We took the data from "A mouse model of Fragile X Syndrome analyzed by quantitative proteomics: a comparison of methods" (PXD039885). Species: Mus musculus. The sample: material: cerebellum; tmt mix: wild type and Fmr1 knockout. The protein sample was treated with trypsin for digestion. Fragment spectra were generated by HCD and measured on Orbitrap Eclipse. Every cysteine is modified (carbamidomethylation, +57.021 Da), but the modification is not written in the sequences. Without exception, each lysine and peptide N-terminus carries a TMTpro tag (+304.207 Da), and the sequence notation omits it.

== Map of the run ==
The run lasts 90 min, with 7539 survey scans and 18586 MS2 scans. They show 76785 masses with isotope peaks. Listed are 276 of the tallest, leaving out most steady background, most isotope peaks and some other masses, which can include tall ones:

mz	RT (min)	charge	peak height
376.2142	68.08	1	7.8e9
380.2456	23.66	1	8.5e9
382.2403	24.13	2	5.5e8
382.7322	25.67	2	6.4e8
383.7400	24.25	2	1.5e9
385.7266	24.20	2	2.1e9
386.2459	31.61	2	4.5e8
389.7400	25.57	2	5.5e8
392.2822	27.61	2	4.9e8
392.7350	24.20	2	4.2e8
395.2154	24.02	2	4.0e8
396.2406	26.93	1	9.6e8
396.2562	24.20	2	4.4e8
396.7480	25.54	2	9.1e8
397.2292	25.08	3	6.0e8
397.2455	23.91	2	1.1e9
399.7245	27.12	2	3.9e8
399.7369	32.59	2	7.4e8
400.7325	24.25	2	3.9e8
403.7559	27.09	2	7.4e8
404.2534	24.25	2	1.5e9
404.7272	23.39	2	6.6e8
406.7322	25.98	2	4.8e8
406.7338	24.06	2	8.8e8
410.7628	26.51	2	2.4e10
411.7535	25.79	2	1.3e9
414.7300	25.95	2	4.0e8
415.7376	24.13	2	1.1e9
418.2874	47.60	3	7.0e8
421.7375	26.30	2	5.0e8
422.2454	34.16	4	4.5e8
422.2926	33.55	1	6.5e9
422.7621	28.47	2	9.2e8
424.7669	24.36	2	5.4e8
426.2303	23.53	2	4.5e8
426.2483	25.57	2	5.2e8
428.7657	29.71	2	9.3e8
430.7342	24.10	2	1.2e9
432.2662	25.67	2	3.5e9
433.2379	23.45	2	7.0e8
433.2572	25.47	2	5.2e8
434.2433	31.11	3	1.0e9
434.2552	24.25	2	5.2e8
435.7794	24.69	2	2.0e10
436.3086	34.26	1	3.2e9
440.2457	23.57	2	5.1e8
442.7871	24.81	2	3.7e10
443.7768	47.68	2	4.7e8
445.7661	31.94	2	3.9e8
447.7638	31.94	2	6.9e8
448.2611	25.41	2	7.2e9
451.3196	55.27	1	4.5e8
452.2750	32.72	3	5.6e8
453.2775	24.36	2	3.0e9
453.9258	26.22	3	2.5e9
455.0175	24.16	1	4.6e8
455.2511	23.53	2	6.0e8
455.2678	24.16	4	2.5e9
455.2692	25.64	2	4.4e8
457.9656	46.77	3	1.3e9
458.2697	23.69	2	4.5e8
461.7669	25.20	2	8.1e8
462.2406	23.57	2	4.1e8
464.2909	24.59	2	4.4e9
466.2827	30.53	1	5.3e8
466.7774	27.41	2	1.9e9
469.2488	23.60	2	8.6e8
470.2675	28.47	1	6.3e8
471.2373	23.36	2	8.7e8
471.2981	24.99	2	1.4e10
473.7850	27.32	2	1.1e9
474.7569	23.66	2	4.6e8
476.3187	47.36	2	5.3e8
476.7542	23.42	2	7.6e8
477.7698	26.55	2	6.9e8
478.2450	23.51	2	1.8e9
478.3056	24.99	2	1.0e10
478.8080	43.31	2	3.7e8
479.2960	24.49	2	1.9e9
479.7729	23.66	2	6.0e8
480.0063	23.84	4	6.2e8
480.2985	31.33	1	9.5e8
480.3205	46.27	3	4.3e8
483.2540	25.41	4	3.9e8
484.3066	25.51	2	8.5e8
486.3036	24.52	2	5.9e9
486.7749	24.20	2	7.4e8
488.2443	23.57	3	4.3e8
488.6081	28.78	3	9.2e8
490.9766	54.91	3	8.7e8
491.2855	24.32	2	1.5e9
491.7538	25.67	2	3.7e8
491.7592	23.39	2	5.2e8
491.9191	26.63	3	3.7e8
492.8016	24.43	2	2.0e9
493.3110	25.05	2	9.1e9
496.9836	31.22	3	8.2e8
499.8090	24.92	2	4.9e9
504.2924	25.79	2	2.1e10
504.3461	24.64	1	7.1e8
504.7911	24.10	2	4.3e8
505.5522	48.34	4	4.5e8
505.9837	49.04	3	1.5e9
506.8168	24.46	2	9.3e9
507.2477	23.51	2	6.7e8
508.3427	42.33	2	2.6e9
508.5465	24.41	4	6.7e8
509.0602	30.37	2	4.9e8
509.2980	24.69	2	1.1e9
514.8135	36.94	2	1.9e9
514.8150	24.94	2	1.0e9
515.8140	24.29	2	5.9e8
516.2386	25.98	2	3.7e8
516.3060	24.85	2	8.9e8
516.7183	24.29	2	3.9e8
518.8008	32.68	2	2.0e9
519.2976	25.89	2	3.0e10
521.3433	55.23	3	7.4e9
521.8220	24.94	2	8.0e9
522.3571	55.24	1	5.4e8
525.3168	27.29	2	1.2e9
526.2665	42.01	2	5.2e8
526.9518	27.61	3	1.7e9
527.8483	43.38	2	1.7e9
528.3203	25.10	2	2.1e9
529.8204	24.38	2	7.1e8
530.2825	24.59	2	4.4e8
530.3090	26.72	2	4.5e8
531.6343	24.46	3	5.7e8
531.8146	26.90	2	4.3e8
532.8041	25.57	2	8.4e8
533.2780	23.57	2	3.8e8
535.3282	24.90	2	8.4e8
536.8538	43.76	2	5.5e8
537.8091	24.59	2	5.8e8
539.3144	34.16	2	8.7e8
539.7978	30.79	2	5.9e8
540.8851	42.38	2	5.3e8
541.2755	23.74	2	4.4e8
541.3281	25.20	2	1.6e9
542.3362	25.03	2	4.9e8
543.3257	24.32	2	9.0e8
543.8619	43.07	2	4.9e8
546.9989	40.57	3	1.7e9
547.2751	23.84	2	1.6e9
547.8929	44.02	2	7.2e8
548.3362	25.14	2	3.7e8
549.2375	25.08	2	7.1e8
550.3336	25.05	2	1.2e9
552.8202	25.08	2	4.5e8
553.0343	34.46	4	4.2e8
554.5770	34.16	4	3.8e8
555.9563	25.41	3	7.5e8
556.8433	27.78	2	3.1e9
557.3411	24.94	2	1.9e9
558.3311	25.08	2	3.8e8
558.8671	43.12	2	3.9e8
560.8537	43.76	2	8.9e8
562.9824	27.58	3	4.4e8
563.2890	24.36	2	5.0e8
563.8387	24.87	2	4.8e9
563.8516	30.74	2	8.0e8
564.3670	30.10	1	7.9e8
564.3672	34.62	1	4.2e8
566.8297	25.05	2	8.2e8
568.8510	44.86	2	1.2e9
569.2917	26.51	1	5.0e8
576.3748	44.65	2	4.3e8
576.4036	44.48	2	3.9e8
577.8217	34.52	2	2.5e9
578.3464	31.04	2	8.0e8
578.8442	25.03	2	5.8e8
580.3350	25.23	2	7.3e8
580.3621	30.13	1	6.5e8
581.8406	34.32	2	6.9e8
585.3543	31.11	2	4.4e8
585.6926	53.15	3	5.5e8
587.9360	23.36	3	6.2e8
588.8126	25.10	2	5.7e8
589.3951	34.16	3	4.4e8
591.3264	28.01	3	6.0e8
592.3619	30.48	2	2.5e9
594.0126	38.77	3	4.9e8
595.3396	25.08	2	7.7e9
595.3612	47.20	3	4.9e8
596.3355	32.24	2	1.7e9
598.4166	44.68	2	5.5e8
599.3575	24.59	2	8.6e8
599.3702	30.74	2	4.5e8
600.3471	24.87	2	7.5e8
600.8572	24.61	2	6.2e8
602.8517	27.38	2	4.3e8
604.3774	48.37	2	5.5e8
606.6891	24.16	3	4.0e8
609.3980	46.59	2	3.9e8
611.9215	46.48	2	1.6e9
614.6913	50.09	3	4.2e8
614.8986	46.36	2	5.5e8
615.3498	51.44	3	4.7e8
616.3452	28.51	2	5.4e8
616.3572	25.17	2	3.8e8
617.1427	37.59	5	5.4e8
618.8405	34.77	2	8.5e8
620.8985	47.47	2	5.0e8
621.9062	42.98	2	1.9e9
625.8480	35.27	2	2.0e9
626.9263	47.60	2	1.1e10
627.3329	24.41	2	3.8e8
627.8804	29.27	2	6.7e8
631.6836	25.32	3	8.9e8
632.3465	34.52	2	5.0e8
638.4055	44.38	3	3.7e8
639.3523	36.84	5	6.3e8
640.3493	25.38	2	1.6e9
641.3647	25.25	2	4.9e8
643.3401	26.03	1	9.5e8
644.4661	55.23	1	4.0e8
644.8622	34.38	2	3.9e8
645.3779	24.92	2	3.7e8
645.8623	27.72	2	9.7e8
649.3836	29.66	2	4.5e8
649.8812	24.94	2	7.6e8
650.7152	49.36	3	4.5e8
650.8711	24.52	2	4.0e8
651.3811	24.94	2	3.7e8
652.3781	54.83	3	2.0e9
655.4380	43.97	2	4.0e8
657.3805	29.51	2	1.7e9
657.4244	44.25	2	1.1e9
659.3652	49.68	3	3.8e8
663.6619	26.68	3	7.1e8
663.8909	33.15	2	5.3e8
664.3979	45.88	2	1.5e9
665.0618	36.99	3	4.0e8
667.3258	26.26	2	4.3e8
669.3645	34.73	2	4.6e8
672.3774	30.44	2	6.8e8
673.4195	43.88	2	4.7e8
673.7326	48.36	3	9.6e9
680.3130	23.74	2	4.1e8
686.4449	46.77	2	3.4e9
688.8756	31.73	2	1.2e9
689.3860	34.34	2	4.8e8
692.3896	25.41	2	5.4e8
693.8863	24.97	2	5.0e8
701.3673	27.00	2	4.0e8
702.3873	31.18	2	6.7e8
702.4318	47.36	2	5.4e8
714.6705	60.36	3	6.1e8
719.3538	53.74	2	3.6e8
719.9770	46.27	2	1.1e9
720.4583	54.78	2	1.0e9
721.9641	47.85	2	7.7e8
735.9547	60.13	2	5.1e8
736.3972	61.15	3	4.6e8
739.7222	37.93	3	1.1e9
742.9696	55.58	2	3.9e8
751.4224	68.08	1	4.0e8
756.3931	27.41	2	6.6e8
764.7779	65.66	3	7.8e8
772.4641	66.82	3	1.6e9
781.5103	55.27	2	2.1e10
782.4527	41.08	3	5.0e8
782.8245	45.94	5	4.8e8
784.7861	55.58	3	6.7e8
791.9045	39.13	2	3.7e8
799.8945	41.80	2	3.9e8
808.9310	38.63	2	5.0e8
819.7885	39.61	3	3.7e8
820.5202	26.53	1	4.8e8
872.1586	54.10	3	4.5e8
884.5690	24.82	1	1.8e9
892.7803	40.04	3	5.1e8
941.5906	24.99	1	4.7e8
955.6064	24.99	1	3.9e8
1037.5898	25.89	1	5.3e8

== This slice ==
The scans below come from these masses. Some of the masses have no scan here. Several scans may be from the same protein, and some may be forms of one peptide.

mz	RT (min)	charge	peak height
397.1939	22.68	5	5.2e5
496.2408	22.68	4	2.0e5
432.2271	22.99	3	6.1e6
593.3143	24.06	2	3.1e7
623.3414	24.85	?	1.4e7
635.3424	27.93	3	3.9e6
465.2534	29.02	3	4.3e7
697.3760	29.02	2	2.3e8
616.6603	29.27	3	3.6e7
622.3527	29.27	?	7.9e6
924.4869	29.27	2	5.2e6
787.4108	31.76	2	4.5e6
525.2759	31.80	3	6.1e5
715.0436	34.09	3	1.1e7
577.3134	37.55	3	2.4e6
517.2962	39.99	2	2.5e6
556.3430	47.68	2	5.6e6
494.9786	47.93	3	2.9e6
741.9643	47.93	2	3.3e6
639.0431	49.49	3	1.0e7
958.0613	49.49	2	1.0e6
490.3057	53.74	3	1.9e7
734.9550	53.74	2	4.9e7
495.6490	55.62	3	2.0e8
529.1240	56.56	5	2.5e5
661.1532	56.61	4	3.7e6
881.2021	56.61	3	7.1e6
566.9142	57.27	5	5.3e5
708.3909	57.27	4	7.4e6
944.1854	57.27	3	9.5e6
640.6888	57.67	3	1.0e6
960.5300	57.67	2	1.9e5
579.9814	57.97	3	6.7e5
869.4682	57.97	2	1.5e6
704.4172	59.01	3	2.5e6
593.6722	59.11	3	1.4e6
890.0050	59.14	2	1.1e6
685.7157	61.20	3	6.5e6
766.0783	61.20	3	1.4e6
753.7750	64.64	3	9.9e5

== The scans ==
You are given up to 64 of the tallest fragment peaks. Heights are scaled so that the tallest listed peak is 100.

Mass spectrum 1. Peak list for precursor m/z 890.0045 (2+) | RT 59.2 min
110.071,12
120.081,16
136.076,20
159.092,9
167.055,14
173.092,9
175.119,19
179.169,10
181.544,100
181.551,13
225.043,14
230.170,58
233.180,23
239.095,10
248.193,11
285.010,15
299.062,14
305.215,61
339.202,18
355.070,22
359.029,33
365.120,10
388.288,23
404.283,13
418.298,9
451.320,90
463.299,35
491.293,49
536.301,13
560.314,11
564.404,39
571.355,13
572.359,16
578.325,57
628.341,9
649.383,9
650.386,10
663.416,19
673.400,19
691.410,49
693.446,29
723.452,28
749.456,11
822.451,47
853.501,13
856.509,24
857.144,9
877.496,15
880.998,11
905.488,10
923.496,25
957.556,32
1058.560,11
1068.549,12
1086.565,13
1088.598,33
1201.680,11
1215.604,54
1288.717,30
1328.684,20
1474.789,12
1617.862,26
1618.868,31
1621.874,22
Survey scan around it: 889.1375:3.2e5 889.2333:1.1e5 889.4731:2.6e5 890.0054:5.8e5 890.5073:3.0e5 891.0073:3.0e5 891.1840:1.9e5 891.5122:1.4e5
Best candidate: WSIMTYELK, probability 99%
Matched peaks: 136.076 = imm(Y) | 159.092 = imm(W) | 305.215 = whole tag | 451.320 = y(1) | 463.299 = a(1) | 491.293 = b(1) | 560.314 = b(2)-H2O | 564.404 = y(2) | 578.325 = b(2) | 663.416 = a(3) | 673.400 = b(3)-H2O | 691.410 = b(3) | 693.446 = y(3) | 822.451 = b(4) | 856.509 = y(4) | 880.998 = parent-H2O++ | 905.488 = b(5)-H2O | 923.496 = b(5) | 957.556 = y(5) | 1058.560 = a(6) | 1068.549 = b(6)-H2O | 1086.565 = b(6) | 1088.598 = y(6) | 1201.680 = y(7) | 1215.604 = b(7) | 1288.717 = y(8) | 1328.684 = b(8)

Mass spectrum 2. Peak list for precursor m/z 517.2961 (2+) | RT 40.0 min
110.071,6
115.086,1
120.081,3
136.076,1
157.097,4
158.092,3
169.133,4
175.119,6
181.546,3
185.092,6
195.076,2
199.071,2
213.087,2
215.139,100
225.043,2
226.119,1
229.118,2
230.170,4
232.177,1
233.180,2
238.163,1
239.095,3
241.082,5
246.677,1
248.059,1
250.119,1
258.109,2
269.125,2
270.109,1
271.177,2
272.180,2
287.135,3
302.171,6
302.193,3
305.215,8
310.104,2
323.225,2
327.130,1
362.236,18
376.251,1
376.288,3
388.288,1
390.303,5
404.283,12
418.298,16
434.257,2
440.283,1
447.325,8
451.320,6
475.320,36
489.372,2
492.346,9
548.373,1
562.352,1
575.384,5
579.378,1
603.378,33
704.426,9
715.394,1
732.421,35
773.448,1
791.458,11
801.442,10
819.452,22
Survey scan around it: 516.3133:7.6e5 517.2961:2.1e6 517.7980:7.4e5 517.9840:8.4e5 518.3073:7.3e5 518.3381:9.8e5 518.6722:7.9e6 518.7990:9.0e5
Best candidate: GLQESPV, probability 70%; GIQESPV, probability 15%
These differ only by I and L, which have the same mass.
Matched peaks (top candidate): 157.097 = internal SP-CO | 185.092 = internal SP | 215.139 = y(2) | 258.109 = internal QE | 302.171 = y(3) | 305.215 = whole tag | 362.236 = b(1) | 447.325 = a(2) | 475.320 = b(2) | 575.384 = a(3) | 603.378 = b(3) | 704.426 = a(4) | 715.394 = b(4)-NH3 | 732.421 = b(4) | 791.458 = a(5) | 801.442 = b(5)-H2O | 819.452 = b(5)

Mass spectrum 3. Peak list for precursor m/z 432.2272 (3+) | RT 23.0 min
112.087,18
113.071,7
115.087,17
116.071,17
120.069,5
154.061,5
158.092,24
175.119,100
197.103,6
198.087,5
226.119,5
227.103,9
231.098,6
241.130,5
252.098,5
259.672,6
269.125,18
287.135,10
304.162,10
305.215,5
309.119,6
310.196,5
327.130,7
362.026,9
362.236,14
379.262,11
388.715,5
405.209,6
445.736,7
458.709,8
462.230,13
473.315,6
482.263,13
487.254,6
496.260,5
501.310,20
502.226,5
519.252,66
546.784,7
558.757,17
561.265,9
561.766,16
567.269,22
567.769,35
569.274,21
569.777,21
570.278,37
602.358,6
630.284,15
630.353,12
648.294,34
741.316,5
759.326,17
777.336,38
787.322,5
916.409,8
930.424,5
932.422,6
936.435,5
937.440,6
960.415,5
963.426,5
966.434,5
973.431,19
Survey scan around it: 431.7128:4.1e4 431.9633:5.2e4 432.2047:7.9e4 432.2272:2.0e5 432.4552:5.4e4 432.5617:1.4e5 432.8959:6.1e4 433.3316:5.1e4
Best candidate: GREEGGTER, probability 99%
Matched peaks: 112.087 = imm(R-NH3) | 158.092 = y(1)-NH3 | 175.119 = y(1) | 231.098 = internal TE | 259.672 = b(2)++ | 287.135 = y(2)-NH3 | 304.162 = y(2) | 305.215 = whole tag | 362.236 = b(1) | 388.715 = b(4)++ | 405.209 = y(3) | 445.736 = b(6)++ | 458.709 = y(8)-NH3++ | 462.230 = y(4) | 487.254 = b(7)-H2O++ | 496.260 = b(7)++ | 501.310 = b(2)-NH3 | 502.226 = y(5)-NH3 | 519.252 = y(5) | 630.284 = y(6)-H2O | 630.353 = b(3)-NH3 | 648.294 = y(6) | 759.326 = y(7)-H2O | 777.336 = y(7) | 916.409 = y(8)-NH3

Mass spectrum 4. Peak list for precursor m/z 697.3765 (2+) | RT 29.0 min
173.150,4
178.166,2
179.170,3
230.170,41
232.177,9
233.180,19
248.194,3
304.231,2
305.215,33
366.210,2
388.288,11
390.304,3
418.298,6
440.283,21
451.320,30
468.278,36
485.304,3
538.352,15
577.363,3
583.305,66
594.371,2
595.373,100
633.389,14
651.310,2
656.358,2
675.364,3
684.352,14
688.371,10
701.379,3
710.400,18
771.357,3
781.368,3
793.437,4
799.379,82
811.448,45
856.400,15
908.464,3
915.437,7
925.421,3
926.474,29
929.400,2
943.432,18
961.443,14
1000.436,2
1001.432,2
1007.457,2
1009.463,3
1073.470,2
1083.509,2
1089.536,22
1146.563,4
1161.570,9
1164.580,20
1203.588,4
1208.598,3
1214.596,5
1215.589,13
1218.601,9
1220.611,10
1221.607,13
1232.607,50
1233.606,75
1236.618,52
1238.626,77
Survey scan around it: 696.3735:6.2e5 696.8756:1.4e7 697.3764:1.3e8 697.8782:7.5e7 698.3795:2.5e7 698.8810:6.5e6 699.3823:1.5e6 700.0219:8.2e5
Best candidate: YDTDGSK, probability 99%
Matched peaks: 305.215 = whole tag | 440.283 = a(1) | 451.320 = y(1) | 468.278 = b(1) | 538.352 = y(2) | 577.363 = y(3)-H2O | 583.305 = b(2) | 595.373 = y(3) | 656.358 = a(3) | 684.352 = b(3) | 688.371 = parent-H2O++ | 710.400 = y(4) | 781.368 = b(4)-H2O | 793.437 = y(5)-H2O | 799.379 = b(4) | 811.448 = y(5) | 856.400 = b(5) | 908.464 = y(6)-H2O | 915.437 = a(6) | 925.421 = b(6)-H2O | 926.474 = y(6) | 943.432 = b(6)

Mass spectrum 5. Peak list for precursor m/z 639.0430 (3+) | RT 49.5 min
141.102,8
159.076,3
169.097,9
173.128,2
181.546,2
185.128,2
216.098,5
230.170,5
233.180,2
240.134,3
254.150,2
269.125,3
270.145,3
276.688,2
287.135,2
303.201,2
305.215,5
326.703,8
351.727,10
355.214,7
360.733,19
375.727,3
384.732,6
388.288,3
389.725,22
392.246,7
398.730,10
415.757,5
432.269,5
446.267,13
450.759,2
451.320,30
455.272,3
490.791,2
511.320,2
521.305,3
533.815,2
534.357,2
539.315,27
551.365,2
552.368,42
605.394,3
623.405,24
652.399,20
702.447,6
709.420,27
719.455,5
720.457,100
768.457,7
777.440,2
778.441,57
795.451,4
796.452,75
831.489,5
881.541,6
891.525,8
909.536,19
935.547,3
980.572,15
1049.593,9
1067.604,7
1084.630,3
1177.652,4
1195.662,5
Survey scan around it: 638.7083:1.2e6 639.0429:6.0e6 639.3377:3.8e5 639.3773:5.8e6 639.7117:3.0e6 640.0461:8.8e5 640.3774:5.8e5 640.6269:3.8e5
Best candidate: SFLGSLASQPATK, probability 99%
Matched peaks: 141.102 = internal PA-CO | 159.076 = internal AS | 169.097 = internal PA | 185.128 = internal LA | 216.098 = internal SQ | 269.125 = internal ASQ-H2O | 270.145 = internal PAT | 276.688 = y(2)++ | 287.135 = internal ASQ | 303.201 = y(3)-H2O++ | 305.215 = whole tag | 351.727 = y(4)-H2O++ | 360.733 = y(4)++ | 392.246 = b(1) | 415.757 = y(5)-H2O++ | 451.320 = y(1) | 511.320 = a(2) | 521.305 = b(2)-H2O | 534.357 = y(2)-H2O | 539.315 = b(2) | 552.368 = y(2) | 605.394 = y(3)-H2O | 623.405 = y(3) | 652.399 = b(3) | 702.447 = y(4)-H2O | 709.420 = b(4) | 720.457 = y(4) | 768.457 = a(5) | 778.441 = b(5)-H2O | 796.452 = b(5) | 831.489 = y(5)-NH3 | 881.541 = a(6) | 891.525 = b(6)-H2O | 909.536 = b(6) | 935.547 = y(6) | 980.572 = b(7) | 1049.593 = b(8)-H2O | 1067.604 = b(8) | 1177.652 = b(9)-H2O | 1195.662 = b(9)

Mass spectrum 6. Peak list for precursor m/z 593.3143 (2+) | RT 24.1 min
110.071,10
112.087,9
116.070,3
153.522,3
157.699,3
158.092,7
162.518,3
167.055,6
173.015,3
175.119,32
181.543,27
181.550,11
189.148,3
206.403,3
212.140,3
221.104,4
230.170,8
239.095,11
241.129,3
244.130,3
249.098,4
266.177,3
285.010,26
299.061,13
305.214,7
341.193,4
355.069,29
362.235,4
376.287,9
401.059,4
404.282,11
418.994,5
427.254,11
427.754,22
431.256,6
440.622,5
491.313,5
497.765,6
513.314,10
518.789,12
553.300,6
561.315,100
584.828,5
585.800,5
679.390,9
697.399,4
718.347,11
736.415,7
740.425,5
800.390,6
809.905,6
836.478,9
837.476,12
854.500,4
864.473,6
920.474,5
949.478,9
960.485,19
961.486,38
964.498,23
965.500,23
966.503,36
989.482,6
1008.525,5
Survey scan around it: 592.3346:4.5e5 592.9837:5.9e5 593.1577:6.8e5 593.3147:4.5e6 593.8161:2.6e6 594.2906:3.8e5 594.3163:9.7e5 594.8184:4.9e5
Best candidate: VSTSGQM[Oxidation]R, probability 90%
Matched peaks: 112.087 = imm(R-NH3) | 158.092 = y(1)-NH3 | 175.119 = y(1) | 305.214 = whole tag | 376.287 = a(1) | 404.282 = b(1) | 491.313 = b(2) | 561.315 = parent-CH4SO++ | 679.390 = b(4) | 718.347 = y(7)-CH4SO | 736.415 = b(5) | 836.478 = a(6) | 864.473 = b(6)

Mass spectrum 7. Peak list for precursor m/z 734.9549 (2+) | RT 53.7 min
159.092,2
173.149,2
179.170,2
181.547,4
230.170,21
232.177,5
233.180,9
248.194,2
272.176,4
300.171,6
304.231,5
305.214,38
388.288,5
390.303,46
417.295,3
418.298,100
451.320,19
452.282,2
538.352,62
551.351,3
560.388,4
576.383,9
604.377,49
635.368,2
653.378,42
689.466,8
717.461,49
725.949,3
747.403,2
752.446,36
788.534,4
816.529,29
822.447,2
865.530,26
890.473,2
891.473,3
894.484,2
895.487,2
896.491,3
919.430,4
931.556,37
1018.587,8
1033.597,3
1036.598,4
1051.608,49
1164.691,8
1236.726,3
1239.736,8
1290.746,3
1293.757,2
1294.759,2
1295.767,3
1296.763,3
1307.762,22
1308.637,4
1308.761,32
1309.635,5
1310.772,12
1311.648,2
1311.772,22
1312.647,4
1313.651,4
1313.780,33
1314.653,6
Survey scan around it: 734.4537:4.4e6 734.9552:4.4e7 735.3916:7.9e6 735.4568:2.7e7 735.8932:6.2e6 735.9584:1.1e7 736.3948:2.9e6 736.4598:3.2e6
Best candidate: IWLVDSK, probability 99%
Matched peaks: 159.092 = imm(W) | 272.176 = internal WL-CO | 300.171 = internal WL | 305.214 = whole tag | 390.303 = a(1) | 418.298 = b(1) | 451.320 = y(1) | 538.352 = y(2) | 576.383 = a(2) | 604.377 = b(2) | 635.368 = y(3)-H2O | 653.378 = y(3) | 689.466 = a(3) | 717.461 = b(3) | 725.949 = parent-H2O++ | 752.446 = y(4) | 788.534 = a(4) | 816.529 = b(4) | 865.530 = y(5) | 931.556 = b(5) | 1018.587 = b(6) | 1033.597 = y(6)-H2O | 1051.608 = y(6)

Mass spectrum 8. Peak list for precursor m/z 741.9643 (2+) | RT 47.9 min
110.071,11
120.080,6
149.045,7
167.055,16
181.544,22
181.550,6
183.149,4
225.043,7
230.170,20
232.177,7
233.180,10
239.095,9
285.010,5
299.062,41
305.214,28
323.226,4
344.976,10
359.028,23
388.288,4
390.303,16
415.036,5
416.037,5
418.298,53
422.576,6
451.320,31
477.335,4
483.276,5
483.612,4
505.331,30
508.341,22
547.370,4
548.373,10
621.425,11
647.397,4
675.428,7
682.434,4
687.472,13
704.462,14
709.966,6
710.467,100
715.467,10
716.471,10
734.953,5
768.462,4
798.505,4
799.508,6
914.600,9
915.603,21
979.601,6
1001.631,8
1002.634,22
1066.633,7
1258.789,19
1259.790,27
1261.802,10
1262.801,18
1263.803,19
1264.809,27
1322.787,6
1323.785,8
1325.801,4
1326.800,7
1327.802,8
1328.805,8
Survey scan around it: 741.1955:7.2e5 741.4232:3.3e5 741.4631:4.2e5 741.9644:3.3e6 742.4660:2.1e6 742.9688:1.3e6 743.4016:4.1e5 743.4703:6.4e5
Best candidate: LSPIM[Oxidation]LGK, probability 99%
Matched peaks: 305.214 = whole tag | 390.303 = a(1) | 418.298 = b(1) | 451.320 = y(1) | 477.335 = a(2) | 505.331 = b(2) | 508.341 = y(2) | 621.425 = y(3) | 687.472 = a(4) | 704.462 = y(4)-CH4SO | 709.966 = parent-CH4SO++ | 715.467 = b(4) | 768.462 = y(4) | 798.505 = b(5)-CH4SO | 914.600 = y(6)-CH4SO | 1001.631 = y(7)-CH4SO

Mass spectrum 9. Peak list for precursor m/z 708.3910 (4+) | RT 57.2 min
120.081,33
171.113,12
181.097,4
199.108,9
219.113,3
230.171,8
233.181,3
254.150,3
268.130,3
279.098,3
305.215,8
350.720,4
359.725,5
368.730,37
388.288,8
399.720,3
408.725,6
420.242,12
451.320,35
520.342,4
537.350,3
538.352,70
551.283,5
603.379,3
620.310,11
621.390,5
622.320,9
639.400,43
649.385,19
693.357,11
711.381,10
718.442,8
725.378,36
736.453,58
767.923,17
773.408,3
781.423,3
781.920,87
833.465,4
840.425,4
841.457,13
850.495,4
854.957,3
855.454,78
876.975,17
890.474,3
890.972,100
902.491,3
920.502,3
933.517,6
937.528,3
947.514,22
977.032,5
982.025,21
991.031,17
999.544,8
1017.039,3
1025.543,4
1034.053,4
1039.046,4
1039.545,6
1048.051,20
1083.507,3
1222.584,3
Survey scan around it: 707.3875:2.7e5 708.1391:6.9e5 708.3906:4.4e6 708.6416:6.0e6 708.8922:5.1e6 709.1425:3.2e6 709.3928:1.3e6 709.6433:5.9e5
Best candidate: DMAAFNERPIIFALSNPTSK, probability 99%
Matched peaks: 120.081 = imm(F) | 171.113 = internal PT-CO | 181.097 = internal PT-H2O | 199.108 = internal PT | 219.113 = internal AF | 305.215 = whole tag | 359.725 = y(4)-H2O++ | 368.730 = y(4)++ | 420.242 = b(1) | 451.320 = y(1) | 520.342 = y(2)-H2O | 538.352 = y(2) | 551.283 = b(2) | 620.310 = b(8)++ | 621.390 = y(3)-H2O | 622.320 = b(3) | 639.400 = y(3) | 693.357 = b(4) | 718.442 = y(4)-H2O | 725.378 = b(10)++ | 736.453 = y(4) | 773.408 = b(11)-NH3++ | 781.920 = b(11)++ | 833.465 = y(5)-NH3 | 840.425 = b(5) | 850.495 = y(5) | 855.454 = b(12)++ | 890.972 = b(13)++ | 920.502 = y(6)-NH3 | 937.528 = y(6) | 947.514 = b(14)++ | 982.025 = b(15)-H2O++ | 991.031 = b(15)++ | 1039.046 = b(16)-H2O++ | 1039.545 = b(16)-NH3++ | 1048.051 = b(16)++ | 1083.507 = b(7) | 1222.584 = b(8)-NH3

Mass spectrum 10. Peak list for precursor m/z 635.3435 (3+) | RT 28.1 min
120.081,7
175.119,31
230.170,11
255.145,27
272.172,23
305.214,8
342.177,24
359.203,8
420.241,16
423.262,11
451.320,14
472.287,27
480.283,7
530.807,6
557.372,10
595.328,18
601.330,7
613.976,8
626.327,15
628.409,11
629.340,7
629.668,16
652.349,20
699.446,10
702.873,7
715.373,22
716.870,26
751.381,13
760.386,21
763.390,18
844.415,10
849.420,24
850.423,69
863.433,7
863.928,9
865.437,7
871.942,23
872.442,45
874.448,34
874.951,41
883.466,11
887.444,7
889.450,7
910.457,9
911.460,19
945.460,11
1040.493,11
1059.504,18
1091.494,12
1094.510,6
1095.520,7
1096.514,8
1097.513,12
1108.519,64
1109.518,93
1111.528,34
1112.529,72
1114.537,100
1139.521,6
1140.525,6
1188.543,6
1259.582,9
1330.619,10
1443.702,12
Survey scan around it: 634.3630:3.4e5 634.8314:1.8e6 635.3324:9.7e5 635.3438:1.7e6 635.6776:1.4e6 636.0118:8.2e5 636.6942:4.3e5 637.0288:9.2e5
Best candidate: RLAAENTENESLPR, probability 99%
Matched peaks: 175.119 = y(1) | 255.145 = y(2)-NH3 | 272.172 = y(2) | 305.214 = whole tag | 423.262 = b(5)++ | 472.287 = y(4) | 480.283 = b(6)++ | 530.807 = b(7)++ | 557.372 = b(2)-NH3 | 595.328 = b(8)++ | 601.330 = y(5) | 628.409 = b(3)-NH3 | 629.340 = parent-H2O+++ | 629.668 = parent-NH3+++ | 652.349 = b(9)++ | 699.446 = b(4)-NH3 | 715.373 = y(6) | 716.870 = b(10)++ | 751.381 = b(11)-H2O++ | 760.386 = b(11)++ | 844.415 = y(7) | 945.460 = y(8) | 1059.504 = y(9) | 1188.543 = y(10) | 1259.582 = y(11) | 1330.619 = y(12) | 1443.702 = y(13)
Apparently also in the isolation window: DSAQGFPSR, 2+, precursor 634.83. Ions: 359.203 = y(3) | 763.390 = b(5) | 849.420 = y(8) | 910.457 = b(6)

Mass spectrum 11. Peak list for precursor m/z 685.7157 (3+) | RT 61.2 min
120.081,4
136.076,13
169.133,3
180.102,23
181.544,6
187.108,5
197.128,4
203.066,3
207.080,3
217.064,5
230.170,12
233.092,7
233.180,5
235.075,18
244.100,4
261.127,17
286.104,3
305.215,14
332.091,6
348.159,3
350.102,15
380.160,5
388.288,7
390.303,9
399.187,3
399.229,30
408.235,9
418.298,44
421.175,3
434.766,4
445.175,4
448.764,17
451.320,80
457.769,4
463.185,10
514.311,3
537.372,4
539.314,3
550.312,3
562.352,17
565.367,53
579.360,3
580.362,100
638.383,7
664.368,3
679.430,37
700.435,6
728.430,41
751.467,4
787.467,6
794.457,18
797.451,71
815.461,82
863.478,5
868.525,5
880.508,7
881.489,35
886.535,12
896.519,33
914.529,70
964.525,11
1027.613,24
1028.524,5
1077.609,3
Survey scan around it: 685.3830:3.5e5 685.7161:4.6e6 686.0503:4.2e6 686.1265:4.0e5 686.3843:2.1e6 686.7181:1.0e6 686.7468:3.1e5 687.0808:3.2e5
Best candidate: LFYSVLM[Oxidation]SDVEK, probability 99%
Matched peaks: 120.081 = imm(F) | 136.076 = imm(Y) | 187.108 = internal SV | 203.066 = internal SD | 207.080 = internal M[Oxidation]S-CO | 217.064 = internal M[Oxidation]S-H2O | 235.075 = internal M[Oxidation]S | 261.127 = internal LM[Oxidation] | 305.215 = whole tag | 332.091 = internal M[Oxidation]SD-H2O | 348.159 = internal LM[Oxidation]S | 350.102 = internal M[Oxidation]SD | 390.303 = a(1) | 418.298 = b(1) | 451.320 = y(1) | 463.185 = internal LM[Oxidation]SD | 537.372 = a(2) | 562.352 = y(2)-H2O | 565.367 = b(2) | 580.362 = y(2) | 679.430 = y(3) | 700.435 = a(3) | 728.430 = b(3) | 787.467 = a(4) | 794.457 = y(4) | 797.451 = b(4)-H2O | 815.461 = b(4) | 863.478 = y(5)-H2O | 881.489 = y(5) | 886.535 = a(5) | 896.519 = b(5)-H2O | 914.529 = b(5) | 964.525 = y(6)-CH4SO | 1027.613 = b(6) | 1028.524 = y(6) | 1077.609 = y(7)-CH4SO

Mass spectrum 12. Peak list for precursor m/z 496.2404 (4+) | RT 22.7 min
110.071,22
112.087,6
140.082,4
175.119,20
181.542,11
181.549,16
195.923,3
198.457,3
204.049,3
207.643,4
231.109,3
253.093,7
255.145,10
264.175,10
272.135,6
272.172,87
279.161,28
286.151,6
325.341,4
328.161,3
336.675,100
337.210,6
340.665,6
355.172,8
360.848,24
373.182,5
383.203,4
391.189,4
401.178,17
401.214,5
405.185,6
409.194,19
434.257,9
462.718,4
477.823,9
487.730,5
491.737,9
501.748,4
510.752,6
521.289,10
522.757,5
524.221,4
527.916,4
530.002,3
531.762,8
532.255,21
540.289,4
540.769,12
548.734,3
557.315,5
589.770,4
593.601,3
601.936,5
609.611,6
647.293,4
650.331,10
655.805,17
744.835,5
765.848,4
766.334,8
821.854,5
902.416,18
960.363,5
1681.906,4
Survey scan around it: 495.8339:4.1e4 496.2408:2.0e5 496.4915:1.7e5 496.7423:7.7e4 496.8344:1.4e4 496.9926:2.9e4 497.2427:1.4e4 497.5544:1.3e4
Best candidate: ESEHDHRDDREPR, probability 99%
Matched peaks: 110.071 = imm(H) | 112.087 = imm(R-NH3) | 175.119 = y(1) | 253.093 = internal HD | 255.145 = y(2)-NH3 | 272.135 = internal RD | 272.172 = y(2) | 279.161 = y(4)++ | 286.151 = internal RE | 328.161 = y(5)-NH3++ | 336.675 = y(5)++ | 360.848 = y(8)+++ | 383.203 = y(3)-H2O | 401.178 = internal DRE | 401.214 = y(3) | 409.194 = internal DHR | 434.257 = b(1) | 491.737 = parent-H2O++++ | 521.289 = b(2) | 524.221 = internal DHRD | 527.916 = b(10)+++ | 531.762 = y(8)-H2O++ | 532.255 = y(8)-NH3++ | 540.289 = y(4)-NH3 | 540.769 = y(8)++ | 557.315 = y(4) | 647.293 = b(8)-NH3++ | 650.331 = b(3) | 655.805 = b(8)++ | 765.848 = y(12)-H2O++ | 766.334 = y(12)-NH3++ | 902.416 = b(5)

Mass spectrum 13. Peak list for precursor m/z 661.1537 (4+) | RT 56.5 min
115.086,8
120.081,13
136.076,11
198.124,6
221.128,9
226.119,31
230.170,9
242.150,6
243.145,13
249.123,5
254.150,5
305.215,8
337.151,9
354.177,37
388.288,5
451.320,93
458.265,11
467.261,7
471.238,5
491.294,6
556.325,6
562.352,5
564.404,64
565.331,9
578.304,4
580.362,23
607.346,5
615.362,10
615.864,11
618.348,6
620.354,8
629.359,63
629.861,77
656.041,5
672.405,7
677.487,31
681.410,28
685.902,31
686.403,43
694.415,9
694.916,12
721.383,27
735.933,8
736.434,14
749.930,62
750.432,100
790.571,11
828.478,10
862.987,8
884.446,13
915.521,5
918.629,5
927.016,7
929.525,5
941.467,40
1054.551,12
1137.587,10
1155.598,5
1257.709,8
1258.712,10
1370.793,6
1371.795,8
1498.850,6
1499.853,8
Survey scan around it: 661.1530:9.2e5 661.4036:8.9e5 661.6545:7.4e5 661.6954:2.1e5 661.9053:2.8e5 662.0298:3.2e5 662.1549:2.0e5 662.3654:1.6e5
Best candidate: LRPEDITQIQPQQLLLK, probability 99%
Matched peaks: 305.215 = whole tag | 354.177 = internal QPQ | 451.320 = y(1) | 458.265 = b(5)++ | 467.261 = internal QIQP | 556.325 = b(7)-H2O++ | 564.404 = y(2) | 565.331 = b(7)++ | 620.354 = b(8)-H2O++ | 629.359 = b(8)++ | 629.861 = b(8)++ isotope | 677.487 = y(3) | 685.902 = b(9)++ | 686.403 = b(9)++ isotope | 749.930 = b(10)++ | 750.432 = b(10)++ isotope | 790.571 = y(4) | 915.521 = b(5) | 918.629 = y(5) | 1257.709 = b(8) | 1258.712 = b(8) isotope | 1370.793 = b(9) | 1371.795 = b(9) isotope | 1498.850 = b(10) | 1499.853 = b(10) isotope

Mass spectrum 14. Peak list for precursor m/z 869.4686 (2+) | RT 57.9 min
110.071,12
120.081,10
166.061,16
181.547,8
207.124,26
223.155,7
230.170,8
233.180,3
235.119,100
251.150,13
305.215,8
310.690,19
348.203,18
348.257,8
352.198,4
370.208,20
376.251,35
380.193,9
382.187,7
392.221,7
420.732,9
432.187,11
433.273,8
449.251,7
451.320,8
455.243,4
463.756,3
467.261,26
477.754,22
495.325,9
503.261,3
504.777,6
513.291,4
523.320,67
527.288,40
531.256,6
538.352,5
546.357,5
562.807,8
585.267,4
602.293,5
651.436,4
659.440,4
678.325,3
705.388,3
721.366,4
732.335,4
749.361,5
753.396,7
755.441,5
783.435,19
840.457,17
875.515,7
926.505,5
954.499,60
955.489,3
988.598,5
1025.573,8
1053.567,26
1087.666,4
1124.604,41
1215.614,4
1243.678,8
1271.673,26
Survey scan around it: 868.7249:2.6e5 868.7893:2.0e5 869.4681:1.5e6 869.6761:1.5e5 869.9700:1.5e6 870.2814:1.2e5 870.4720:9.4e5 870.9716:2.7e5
Best candidate: AFPYGNVAFPHLT, probability 99%
Matched peaks: 110.071 = imm(H) | 120.081 = imm(F) | 207.124 = internal PH-CO | 223.155 = internal HL-CO | 235.119 = internal PH | 251.150 = internal HL | 305.215 = whole tag | 348.203 = internal PHL | 348.257 = a(1) | 352.198 = y(3)-H2O | 370.208 = y(3) | 376.251 = b(1) | 382.187 = internal FPH | 432.187 = internal PYGN | 449.251 = y(4)-H2O | 467.261 = y(4) | 495.325 = a(2) | 523.320 = b(2) | 531.256 = internal PYGNV | 602.293 = internal PYGNVA | 753.396 = b(11)++ | 755.441 = a(4) | 783.435 = b(4) | 840.457 = b(5) | 926.505 = a(6) | 954.499 = b(6) | 1025.573 = a(7) | 1053.567 = b(7) | 1124.604 = b(8) | 1215.614 = y(11) | 1243.678 = a(9) | 1271.673 = b(9)

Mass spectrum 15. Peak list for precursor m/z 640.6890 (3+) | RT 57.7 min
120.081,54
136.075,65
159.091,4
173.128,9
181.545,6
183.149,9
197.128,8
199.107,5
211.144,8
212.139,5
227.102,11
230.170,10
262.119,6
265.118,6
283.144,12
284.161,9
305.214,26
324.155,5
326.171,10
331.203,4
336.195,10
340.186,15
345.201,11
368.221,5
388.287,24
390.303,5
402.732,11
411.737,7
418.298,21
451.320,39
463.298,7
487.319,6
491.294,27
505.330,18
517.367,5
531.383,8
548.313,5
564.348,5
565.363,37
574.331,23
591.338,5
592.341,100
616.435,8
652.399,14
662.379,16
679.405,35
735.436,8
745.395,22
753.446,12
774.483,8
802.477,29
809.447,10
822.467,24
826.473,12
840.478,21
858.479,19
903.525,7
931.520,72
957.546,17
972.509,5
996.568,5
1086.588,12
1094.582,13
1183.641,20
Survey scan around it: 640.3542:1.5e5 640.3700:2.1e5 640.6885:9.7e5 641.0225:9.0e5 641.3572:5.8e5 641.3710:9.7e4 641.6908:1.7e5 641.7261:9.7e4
Best candidate: WTPIEYFNNK, probability 99%
Matched peaks: 120.081 = imm(F) | 136.075 = imm(Y) | 159.091 = imm(W) | 183.149 = internal PI-CO | 199.107 = internal TP | 211.144 = internal PI | 262.119 = internal FN | 305.214 = whole tag | 340.186 = internal PIE | 451.320 = y(1) | 463.298 = a(1) | 491.294 = b(1) | 564.348 = a(2) | 565.363 = y(2) | 574.331 = b(2)-H2O | 592.341 = b(2) | 662.379 = y(3)-NH3 | 679.405 = y(3) | 774.483 = a(4) | 802.477 = b(4) | 809.447 = y(4)-NH3 | 826.473 = y(4) | 903.525 = a(5) | 931.520 = b(5) | 972.509 = y(5)-NH3 | 1094.582 = b(6)

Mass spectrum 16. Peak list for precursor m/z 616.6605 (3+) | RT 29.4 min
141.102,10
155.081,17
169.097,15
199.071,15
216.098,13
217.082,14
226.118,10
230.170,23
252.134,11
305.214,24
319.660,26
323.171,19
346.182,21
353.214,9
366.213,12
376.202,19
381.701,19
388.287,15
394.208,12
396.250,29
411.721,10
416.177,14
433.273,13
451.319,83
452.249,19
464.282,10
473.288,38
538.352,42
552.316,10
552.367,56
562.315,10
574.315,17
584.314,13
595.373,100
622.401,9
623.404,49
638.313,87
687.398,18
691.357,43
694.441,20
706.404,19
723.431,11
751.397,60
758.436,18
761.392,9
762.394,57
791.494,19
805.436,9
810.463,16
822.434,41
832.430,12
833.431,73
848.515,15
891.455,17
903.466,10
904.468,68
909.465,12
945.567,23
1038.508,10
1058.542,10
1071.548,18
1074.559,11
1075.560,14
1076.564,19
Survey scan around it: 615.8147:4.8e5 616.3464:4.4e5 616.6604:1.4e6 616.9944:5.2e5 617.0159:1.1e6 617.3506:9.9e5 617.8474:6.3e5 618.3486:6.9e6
Best candidate: M[Oxidation]GELASESQGSK, probability 99%
Matched peaks: 305.214 = whole tag | 353.214 = y(4)-H2O++ | 451.319 = y(1) | 452.249 = b(1) | 538.352 = y(2) | 574.315 = b(3)-CH4SO | 595.373 = y(3) | 638.313 = b(3) | 687.398 = b(4)-CH4SO | 706.404 = y(4)-NH3 | 723.431 = y(4) | 751.397 = b(4) | 758.436 = b(5)-CH4SO | 810.463 = y(5) | 822.434 = b(5) | 891.455 = b(6)-H2O | 909.465 = b(6) | 1038.508 = b(7)

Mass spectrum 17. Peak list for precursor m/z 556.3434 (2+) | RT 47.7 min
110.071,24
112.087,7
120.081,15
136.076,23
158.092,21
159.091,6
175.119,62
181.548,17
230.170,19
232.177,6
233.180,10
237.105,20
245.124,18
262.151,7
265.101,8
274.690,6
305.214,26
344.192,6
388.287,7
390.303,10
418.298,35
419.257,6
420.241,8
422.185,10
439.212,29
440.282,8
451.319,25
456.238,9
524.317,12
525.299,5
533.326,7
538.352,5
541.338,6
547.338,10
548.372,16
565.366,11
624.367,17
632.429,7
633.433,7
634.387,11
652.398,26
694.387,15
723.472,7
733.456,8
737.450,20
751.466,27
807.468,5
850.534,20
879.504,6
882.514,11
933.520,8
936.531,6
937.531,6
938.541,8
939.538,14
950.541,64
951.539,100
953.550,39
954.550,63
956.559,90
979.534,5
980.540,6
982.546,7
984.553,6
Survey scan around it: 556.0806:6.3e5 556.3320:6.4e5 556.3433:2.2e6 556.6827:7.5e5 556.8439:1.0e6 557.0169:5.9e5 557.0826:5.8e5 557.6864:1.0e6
Best candidate: LFSVVSR, probability 99%
Matched peaks: 112.087 = imm(R-NH3) | 120.081 = imm(F) | 158.092 = y(1)-NH3 | 175.119 = y(1) | 245.124 = y(2)-NH3 | 262.151 = y(2) | 305.214 = whole tag | 344.192 = y(3)-NH3 | 390.303 = a(1) | 418.298 = b(1) | 547.338 = parent-H2O++ | 565.366 = b(2) | 634.387 = b(3)-H2O | 652.398 = b(3) | 694.387 = y(6) | 723.472 = a(4) | 733.456 = b(4)-H2O | 751.466 = b(4) | 850.534 = b(5)

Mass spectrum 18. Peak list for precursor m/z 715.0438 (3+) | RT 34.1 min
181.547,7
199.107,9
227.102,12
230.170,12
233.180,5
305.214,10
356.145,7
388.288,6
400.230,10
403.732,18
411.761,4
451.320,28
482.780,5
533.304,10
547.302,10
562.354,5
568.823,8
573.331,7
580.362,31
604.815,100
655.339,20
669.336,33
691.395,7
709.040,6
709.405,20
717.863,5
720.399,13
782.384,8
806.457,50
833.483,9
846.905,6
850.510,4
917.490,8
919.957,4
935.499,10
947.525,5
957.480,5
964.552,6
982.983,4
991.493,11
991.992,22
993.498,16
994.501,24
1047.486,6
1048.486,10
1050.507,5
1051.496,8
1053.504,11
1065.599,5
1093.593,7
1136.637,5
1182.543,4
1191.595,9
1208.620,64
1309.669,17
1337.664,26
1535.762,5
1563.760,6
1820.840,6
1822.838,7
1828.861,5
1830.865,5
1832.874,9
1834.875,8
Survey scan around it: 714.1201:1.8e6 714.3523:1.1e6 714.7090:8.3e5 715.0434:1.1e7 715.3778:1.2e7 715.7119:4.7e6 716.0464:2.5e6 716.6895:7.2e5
Best candidate: REFLNEDEPEEK, probability 99%
Matched peaks: 199.107 = internal EP-CO | 227.102 = internal EP | 305.214 = whole tag | 356.145 = internal EPE | 403.732 = y(4)++ | 451.320 = y(1) | 482.780 = b(5)++ | 547.302 = b(6)++ | 562.354 = y(2)-H2O | 573.331 = b(2)-NH3 | 580.362 = y(2) | 604.815 = b(7)++ | 669.336 = b(8)++ | 691.395 = y(3)-H2O | 709.040 = parent-H2O+++ | 709.405 = y(3) | 717.863 = b(9)++ | 720.399 = b(3)-NH3 | 782.384 = b(10)++ | 806.457 = y(4) | 833.483 = b(4)-NH3 | 846.905 = b(11)++ | 850.510 = b(4) | 917.490 = y(5)-H2O | 935.499 = y(5) | 947.525 = b(5)-NH3 | 964.552 = b(5) | 1065.599 = a(6) | 1093.593 = b(6) | 1191.595 = b(7)-NH3 | 1208.620 = b(7) | 1309.669 = a(8) | 1337.664 = b(8) | 1535.762 = y(10)-H2O | 1563.760 = b(10)

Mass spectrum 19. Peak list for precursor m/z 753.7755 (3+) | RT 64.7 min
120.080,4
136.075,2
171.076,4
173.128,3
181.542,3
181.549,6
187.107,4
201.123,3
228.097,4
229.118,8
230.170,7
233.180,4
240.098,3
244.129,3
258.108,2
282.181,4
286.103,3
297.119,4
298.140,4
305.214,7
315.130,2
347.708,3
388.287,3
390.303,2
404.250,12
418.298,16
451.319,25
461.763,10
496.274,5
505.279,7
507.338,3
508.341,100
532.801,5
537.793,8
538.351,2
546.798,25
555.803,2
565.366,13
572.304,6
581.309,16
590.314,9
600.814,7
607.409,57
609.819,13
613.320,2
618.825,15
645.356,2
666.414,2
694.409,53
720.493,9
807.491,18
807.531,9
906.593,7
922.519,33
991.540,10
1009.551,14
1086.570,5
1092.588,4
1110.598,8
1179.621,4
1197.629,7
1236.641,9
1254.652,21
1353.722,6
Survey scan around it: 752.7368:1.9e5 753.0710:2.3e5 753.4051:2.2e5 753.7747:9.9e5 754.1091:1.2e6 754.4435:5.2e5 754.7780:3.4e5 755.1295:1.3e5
Best candidate: LFEIDSTSGVVSLVGK, probability 99%
Matched peaks: 120.080 = imm(F) | 173.128 = internal SL-CO | 187.107 = internal VS | 201.123 = internal SL | 229.118 = internal ID | 244.129 = internal SGV | 305.214 = whole tag | 390.303 = a(1) | 418.298 = b(1) | 451.319 = y(1) | 508.341 = y(2) | 565.366 = b(2) | 607.409 = y(3) | 666.414 = a(3) | 694.409 = b(3) | 720.493 = y(4) | 807.491 = b(4) | 807.531 = y(5) | 906.593 = y(6) | 922.519 = b(5) | 991.540 = b(6)-H2O | 1009.551 = b(6) | 1092.588 = b(7)-H2O | 1110.598 = b(7) | 1179.621 = b(8)-H2O | 1197.629 = b(8) | 1236.641 = b(9)-H2O | 1254.652 = b(9) | 1353.722 = b(10)

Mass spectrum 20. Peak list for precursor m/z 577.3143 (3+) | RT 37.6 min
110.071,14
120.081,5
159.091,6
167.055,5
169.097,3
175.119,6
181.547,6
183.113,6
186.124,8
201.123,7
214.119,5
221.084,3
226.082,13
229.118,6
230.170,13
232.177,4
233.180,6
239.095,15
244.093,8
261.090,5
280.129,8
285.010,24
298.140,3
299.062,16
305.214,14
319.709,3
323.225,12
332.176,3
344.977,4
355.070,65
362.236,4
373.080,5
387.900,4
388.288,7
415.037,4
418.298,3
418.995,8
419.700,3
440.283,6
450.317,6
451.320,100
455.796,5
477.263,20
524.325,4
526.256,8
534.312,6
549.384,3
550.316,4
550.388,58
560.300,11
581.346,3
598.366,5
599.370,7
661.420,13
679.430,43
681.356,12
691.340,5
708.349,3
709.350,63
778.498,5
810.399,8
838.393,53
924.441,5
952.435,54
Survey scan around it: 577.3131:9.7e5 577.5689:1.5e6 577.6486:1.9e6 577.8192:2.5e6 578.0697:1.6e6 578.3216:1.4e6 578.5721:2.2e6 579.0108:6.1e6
Best candidate: GDTMENVEVK, probability 99%
Matched peaks: 186.124 = internal NV-CO | 201.123 = internal VE-CO | 214.119 = internal NV | 226.082 = internal EN-H2O | 229.118 = internal VE | 244.093 = internal EN | 261.090 = internal ME | 305.214 = whole tag | 362.236 = b(1) | 451.320 = y(1) | 477.263 = b(2) | 550.316 = a(3) | 550.388 = y(2) | 560.300 = b(3)-H2O | 661.420 = y(3)-H2O | 679.430 = y(3) | 681.356 = a(4) | 691.340 = b(4)-H2O | 709.350 = b(4) | 778.498 = y(4) | 810.399 = a(5) | 838.393 = b(5) | 924.441 = a(6) | 952.435 = b(6)

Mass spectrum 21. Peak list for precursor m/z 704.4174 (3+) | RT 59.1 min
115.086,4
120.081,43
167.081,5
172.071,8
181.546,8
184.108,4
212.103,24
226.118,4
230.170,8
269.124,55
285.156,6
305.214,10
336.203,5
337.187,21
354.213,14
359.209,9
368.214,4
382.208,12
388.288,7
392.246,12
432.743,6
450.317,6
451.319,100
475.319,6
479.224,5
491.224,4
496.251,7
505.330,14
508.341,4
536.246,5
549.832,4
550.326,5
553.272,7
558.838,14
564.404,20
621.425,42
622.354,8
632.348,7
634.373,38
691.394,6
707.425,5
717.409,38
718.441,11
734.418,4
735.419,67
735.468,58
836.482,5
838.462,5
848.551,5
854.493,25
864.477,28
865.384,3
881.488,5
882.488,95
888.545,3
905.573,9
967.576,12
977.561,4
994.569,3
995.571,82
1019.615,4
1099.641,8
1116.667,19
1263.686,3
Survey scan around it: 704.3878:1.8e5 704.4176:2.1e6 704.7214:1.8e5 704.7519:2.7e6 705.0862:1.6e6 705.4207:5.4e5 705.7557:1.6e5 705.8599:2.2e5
Best candidate: SLETFLPNGINGIK, probability 99%
Matched peaks: 120.081 = imm(F) | 172.071 = internal NG | 184.108 = internal PN-CO | 212.103 = internal PN | 269.124 = internal PNG | 285.156 = internal NGI | 305.214 = whole tag | 382.208 = internal LPNG | 392.246 = b(1) | 451.319 = y(1) | 496.251 = internal PNGIN | 505.330 = b(2) | 550.326 = y(8)-NH3++ | 553.272 = internal PNGING | 558.838 = y(8)++ | 564.404 = y(2) | 621.425 = y(3) | 634.373 = b(3) | 707.425 = a(4) | 717.409 = b(4)-H2O | 718.441 = y(4)-NH3 | 735.419 = b(4) | 735.468 = y(4) | 848.551 = y(5) | 854.493 = a(5) | 864.477 = b(5)-H2O | 882.488 = b(5) | 888.545 = y(6)-NH3 | 905.573 = y(6) | 967.576 = a(6) | 977.561 = b(6)-H2O | 995.571 = b(6) | 1019.615 = y(7) | 1099.641 = y(8)-NH3 | 1116.667 = y(8) | 1263.686 = b(9)

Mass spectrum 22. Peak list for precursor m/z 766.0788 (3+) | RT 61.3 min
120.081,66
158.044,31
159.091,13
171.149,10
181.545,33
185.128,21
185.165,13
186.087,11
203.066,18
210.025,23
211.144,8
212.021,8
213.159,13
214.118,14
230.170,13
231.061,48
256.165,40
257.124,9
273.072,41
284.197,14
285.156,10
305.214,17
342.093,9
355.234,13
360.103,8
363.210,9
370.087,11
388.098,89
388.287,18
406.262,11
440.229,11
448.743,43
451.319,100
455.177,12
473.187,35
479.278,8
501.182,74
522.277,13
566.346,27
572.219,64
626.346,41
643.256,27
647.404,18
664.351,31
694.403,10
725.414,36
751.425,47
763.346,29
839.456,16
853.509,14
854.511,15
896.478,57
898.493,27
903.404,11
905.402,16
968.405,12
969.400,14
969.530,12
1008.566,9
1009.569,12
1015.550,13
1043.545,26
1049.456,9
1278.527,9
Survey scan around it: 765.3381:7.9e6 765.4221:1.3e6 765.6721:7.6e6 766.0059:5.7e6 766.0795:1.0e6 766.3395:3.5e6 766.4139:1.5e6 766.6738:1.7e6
Best candidate: SSFVNGFVNAAFGQDK, probability 99%
Matched peaks: 120.081 = imm(F) | 257.124 = internal NAA | 285.156 = internal VNA | 305.214 = whole tag | 451.319 = y(1) | 479.278 = b(2) | 566.346 = y(2) | 626.346 = b(3) | 694.403 = y(3) | 725.414 = b(4) | 751.425 = y(4) | 839.456 = b(5) | 896.478 = b(6) | 898.493 = y(5) | 969.530 = y(6) | 1015.550 = a(7) | 1043.545 = b(7)

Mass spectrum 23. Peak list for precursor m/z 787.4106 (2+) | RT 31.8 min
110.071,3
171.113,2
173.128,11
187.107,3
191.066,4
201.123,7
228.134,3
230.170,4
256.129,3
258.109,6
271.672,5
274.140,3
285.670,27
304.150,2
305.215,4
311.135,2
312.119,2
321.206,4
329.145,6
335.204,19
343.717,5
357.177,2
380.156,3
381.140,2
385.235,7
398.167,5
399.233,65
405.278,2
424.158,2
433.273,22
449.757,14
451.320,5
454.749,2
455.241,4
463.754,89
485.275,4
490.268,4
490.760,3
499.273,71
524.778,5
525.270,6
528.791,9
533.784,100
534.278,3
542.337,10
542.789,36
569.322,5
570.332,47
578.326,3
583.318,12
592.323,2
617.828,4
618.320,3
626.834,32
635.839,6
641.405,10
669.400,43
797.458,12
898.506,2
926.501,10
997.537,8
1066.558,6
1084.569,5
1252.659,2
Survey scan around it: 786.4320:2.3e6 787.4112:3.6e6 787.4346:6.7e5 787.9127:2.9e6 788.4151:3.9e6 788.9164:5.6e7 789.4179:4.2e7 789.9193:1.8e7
Best candidate: QHVQEASVSLGD, probability 99%
Matched peaks: 110.071 = imm(H) | 171.113 = internal LG | 173.128 = internal SL-CO | 187.107 = internal SV | 191.066 = y(2) | 201.123 = internal SL | 228.134 = internal VQ | 256.129 = internal SVS-H2O | 258.109 = internal QE | 274.140 = internal SVS | 304.150 = y(3) | 305.215 = whole tag | 311.135 = internal QEA-H2O | 329.145 = internal QEA | 357.177 = internal VQE | 405.278 = a(1) | 433.273 = b(1) | 490.268 = b(6)-H2O++ | 490.760 = b(6)-NH3++ | 499.273 = b(6)++ | 533.784 = b(7)-H2O++ | 534.278 = b(7)-NH3++ | 542.337 = a(2) | 542.789 = b(7)++ | 570.332 = b(2) | 583.318 = b(8)-H2O++ | 592.323 = b(8)++ | 626.834 = b(9)-H2O++ | 635.839 = b(9)++ | 641.405 = a(3) | 669.400 = b(3) | 797.458 = b(4) | 898.506 = a(5) | 926.501 = b(5) | 997.537 = b(6) | 1066.558 = b(7)-H2O | 1084.569 = b(7) | 1252.659 = b(9)-H2O

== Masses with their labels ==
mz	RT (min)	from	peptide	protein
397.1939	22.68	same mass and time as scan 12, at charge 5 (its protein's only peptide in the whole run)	ESEHDHRDDREPR	Zc3h13 (rests on one peptide)
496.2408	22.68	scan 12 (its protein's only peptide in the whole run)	ESEHDHRDDREPR	Zc3h13 (rests on one peptide)
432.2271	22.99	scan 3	GREEGGTER	Afg3l1
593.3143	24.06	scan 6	VSTSGQM[Oxidation]R	Dgkh
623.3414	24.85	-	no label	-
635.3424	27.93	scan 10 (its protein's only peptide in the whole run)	RLAAENTENESLPR	Dido1 (rests on one peptide)
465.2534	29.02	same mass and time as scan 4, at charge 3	YDTDGSK	Actr3
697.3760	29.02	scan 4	YDTDGSK	Actr3
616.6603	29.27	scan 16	M[Oxidation]GELASESQGSK	Baiap2
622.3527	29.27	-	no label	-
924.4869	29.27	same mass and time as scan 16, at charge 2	M[Oxidation]GELASESQGSK	Baiap2
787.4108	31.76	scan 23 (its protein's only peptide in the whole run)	QHVQEASVSLGD	Exosc4 (rests on one peptide)
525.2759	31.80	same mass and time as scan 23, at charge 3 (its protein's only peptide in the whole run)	QHVQEASVSLGD	Exosc4 (rests on one peptide)
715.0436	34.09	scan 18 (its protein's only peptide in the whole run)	REFLNEDEPEEK	Cdk19 (rests on one peptide)
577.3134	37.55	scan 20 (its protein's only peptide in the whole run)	GDTMENVEVK	Ppp1r9a (rests on one peptide)
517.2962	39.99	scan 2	GLQESPV (I or L uncertain)	Afg3l1 (or a close relative)
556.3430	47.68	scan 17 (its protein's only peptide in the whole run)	LFSVVSR	Trpv2 (rests on one peptide)
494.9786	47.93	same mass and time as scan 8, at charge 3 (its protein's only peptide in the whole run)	LSPIM[Oxidation]LGK	Desi1 (rests on one peptide)
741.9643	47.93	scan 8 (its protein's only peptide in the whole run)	LSPIM[Oxidation]LGK	Desi1 (rests on one peptide)
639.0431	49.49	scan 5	SFLGSLASQPATK	Acat1
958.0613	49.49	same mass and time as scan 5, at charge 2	SFLGSLASQPATK	Acat1
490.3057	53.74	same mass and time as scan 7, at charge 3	IWLVDSK	Me1
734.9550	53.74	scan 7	IWLVDSK	Me1
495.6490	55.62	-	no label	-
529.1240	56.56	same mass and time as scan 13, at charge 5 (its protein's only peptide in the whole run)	LRPEDITQIQPQQLLLK	Itgb1 (rests on one peptide)
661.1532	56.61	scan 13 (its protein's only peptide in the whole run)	LRPEDITQIQPQQLLLK	Itgb1 (rests on one peptide)
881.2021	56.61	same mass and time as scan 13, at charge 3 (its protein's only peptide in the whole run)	LRPEDITQIQPQQLLLK	Itgb1 (rests on one peptide)
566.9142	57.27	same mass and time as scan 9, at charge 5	DMAAFNERPIIFALSNPTSK	Me1
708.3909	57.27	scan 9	DMAAFNERPIIFALSNPTSK	Me1
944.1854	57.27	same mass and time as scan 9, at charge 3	DMAAFNERPIIFALSNPTSK	Me1
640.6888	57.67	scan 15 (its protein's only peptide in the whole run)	WTPIEYFNNK	Myo1f (or a close relative) (rests on one peptide)
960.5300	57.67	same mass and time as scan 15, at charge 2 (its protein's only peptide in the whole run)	WTPIEYFNNK	Myo1f (or a close relative) (rests on one peptide)
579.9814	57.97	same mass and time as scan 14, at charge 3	AFPYGNVAFPHLT	Fip1l1
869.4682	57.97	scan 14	AFPYGNVAFPHLT	Fip1l1
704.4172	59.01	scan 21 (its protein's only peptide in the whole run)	SLETFLPNGINGIK	Steap2 (rests on one peptide)
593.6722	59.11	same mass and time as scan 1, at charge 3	WSIMTYELK	Dgkh
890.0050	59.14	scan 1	WSIMTYELK	Dgkh
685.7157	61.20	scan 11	LFYSVLM[Oxidation]SDVEK	Me1
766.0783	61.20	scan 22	SSFVNGFVNAAFGQDK	Psmd2
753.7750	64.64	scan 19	LFEIDSTSGVVSLVGK	Pcdh7

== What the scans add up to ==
- Scans 1 and 6: 2 peptides of Diacylglycerol kinase (Dgkh, A0A2I3BQ48). These scans cover residues 76-83 and 478-486 of its 1180 residues.
- Scans 2 and 3: 2 peptides of Mitochondrial inner membrane m-AAA protease component AFG3L1 (Afg3l1, Q920A7). These scans cover residues 774-789 of its 789 residues. 1 of the peptides could also come from a close relative.
- Scans 7, 9 and 11: 3 peptides of NADP-dependent malic enzyme (Me1, P06801). These scans cover residues 85-96, 331-337 and 393-412 of its 572 residues.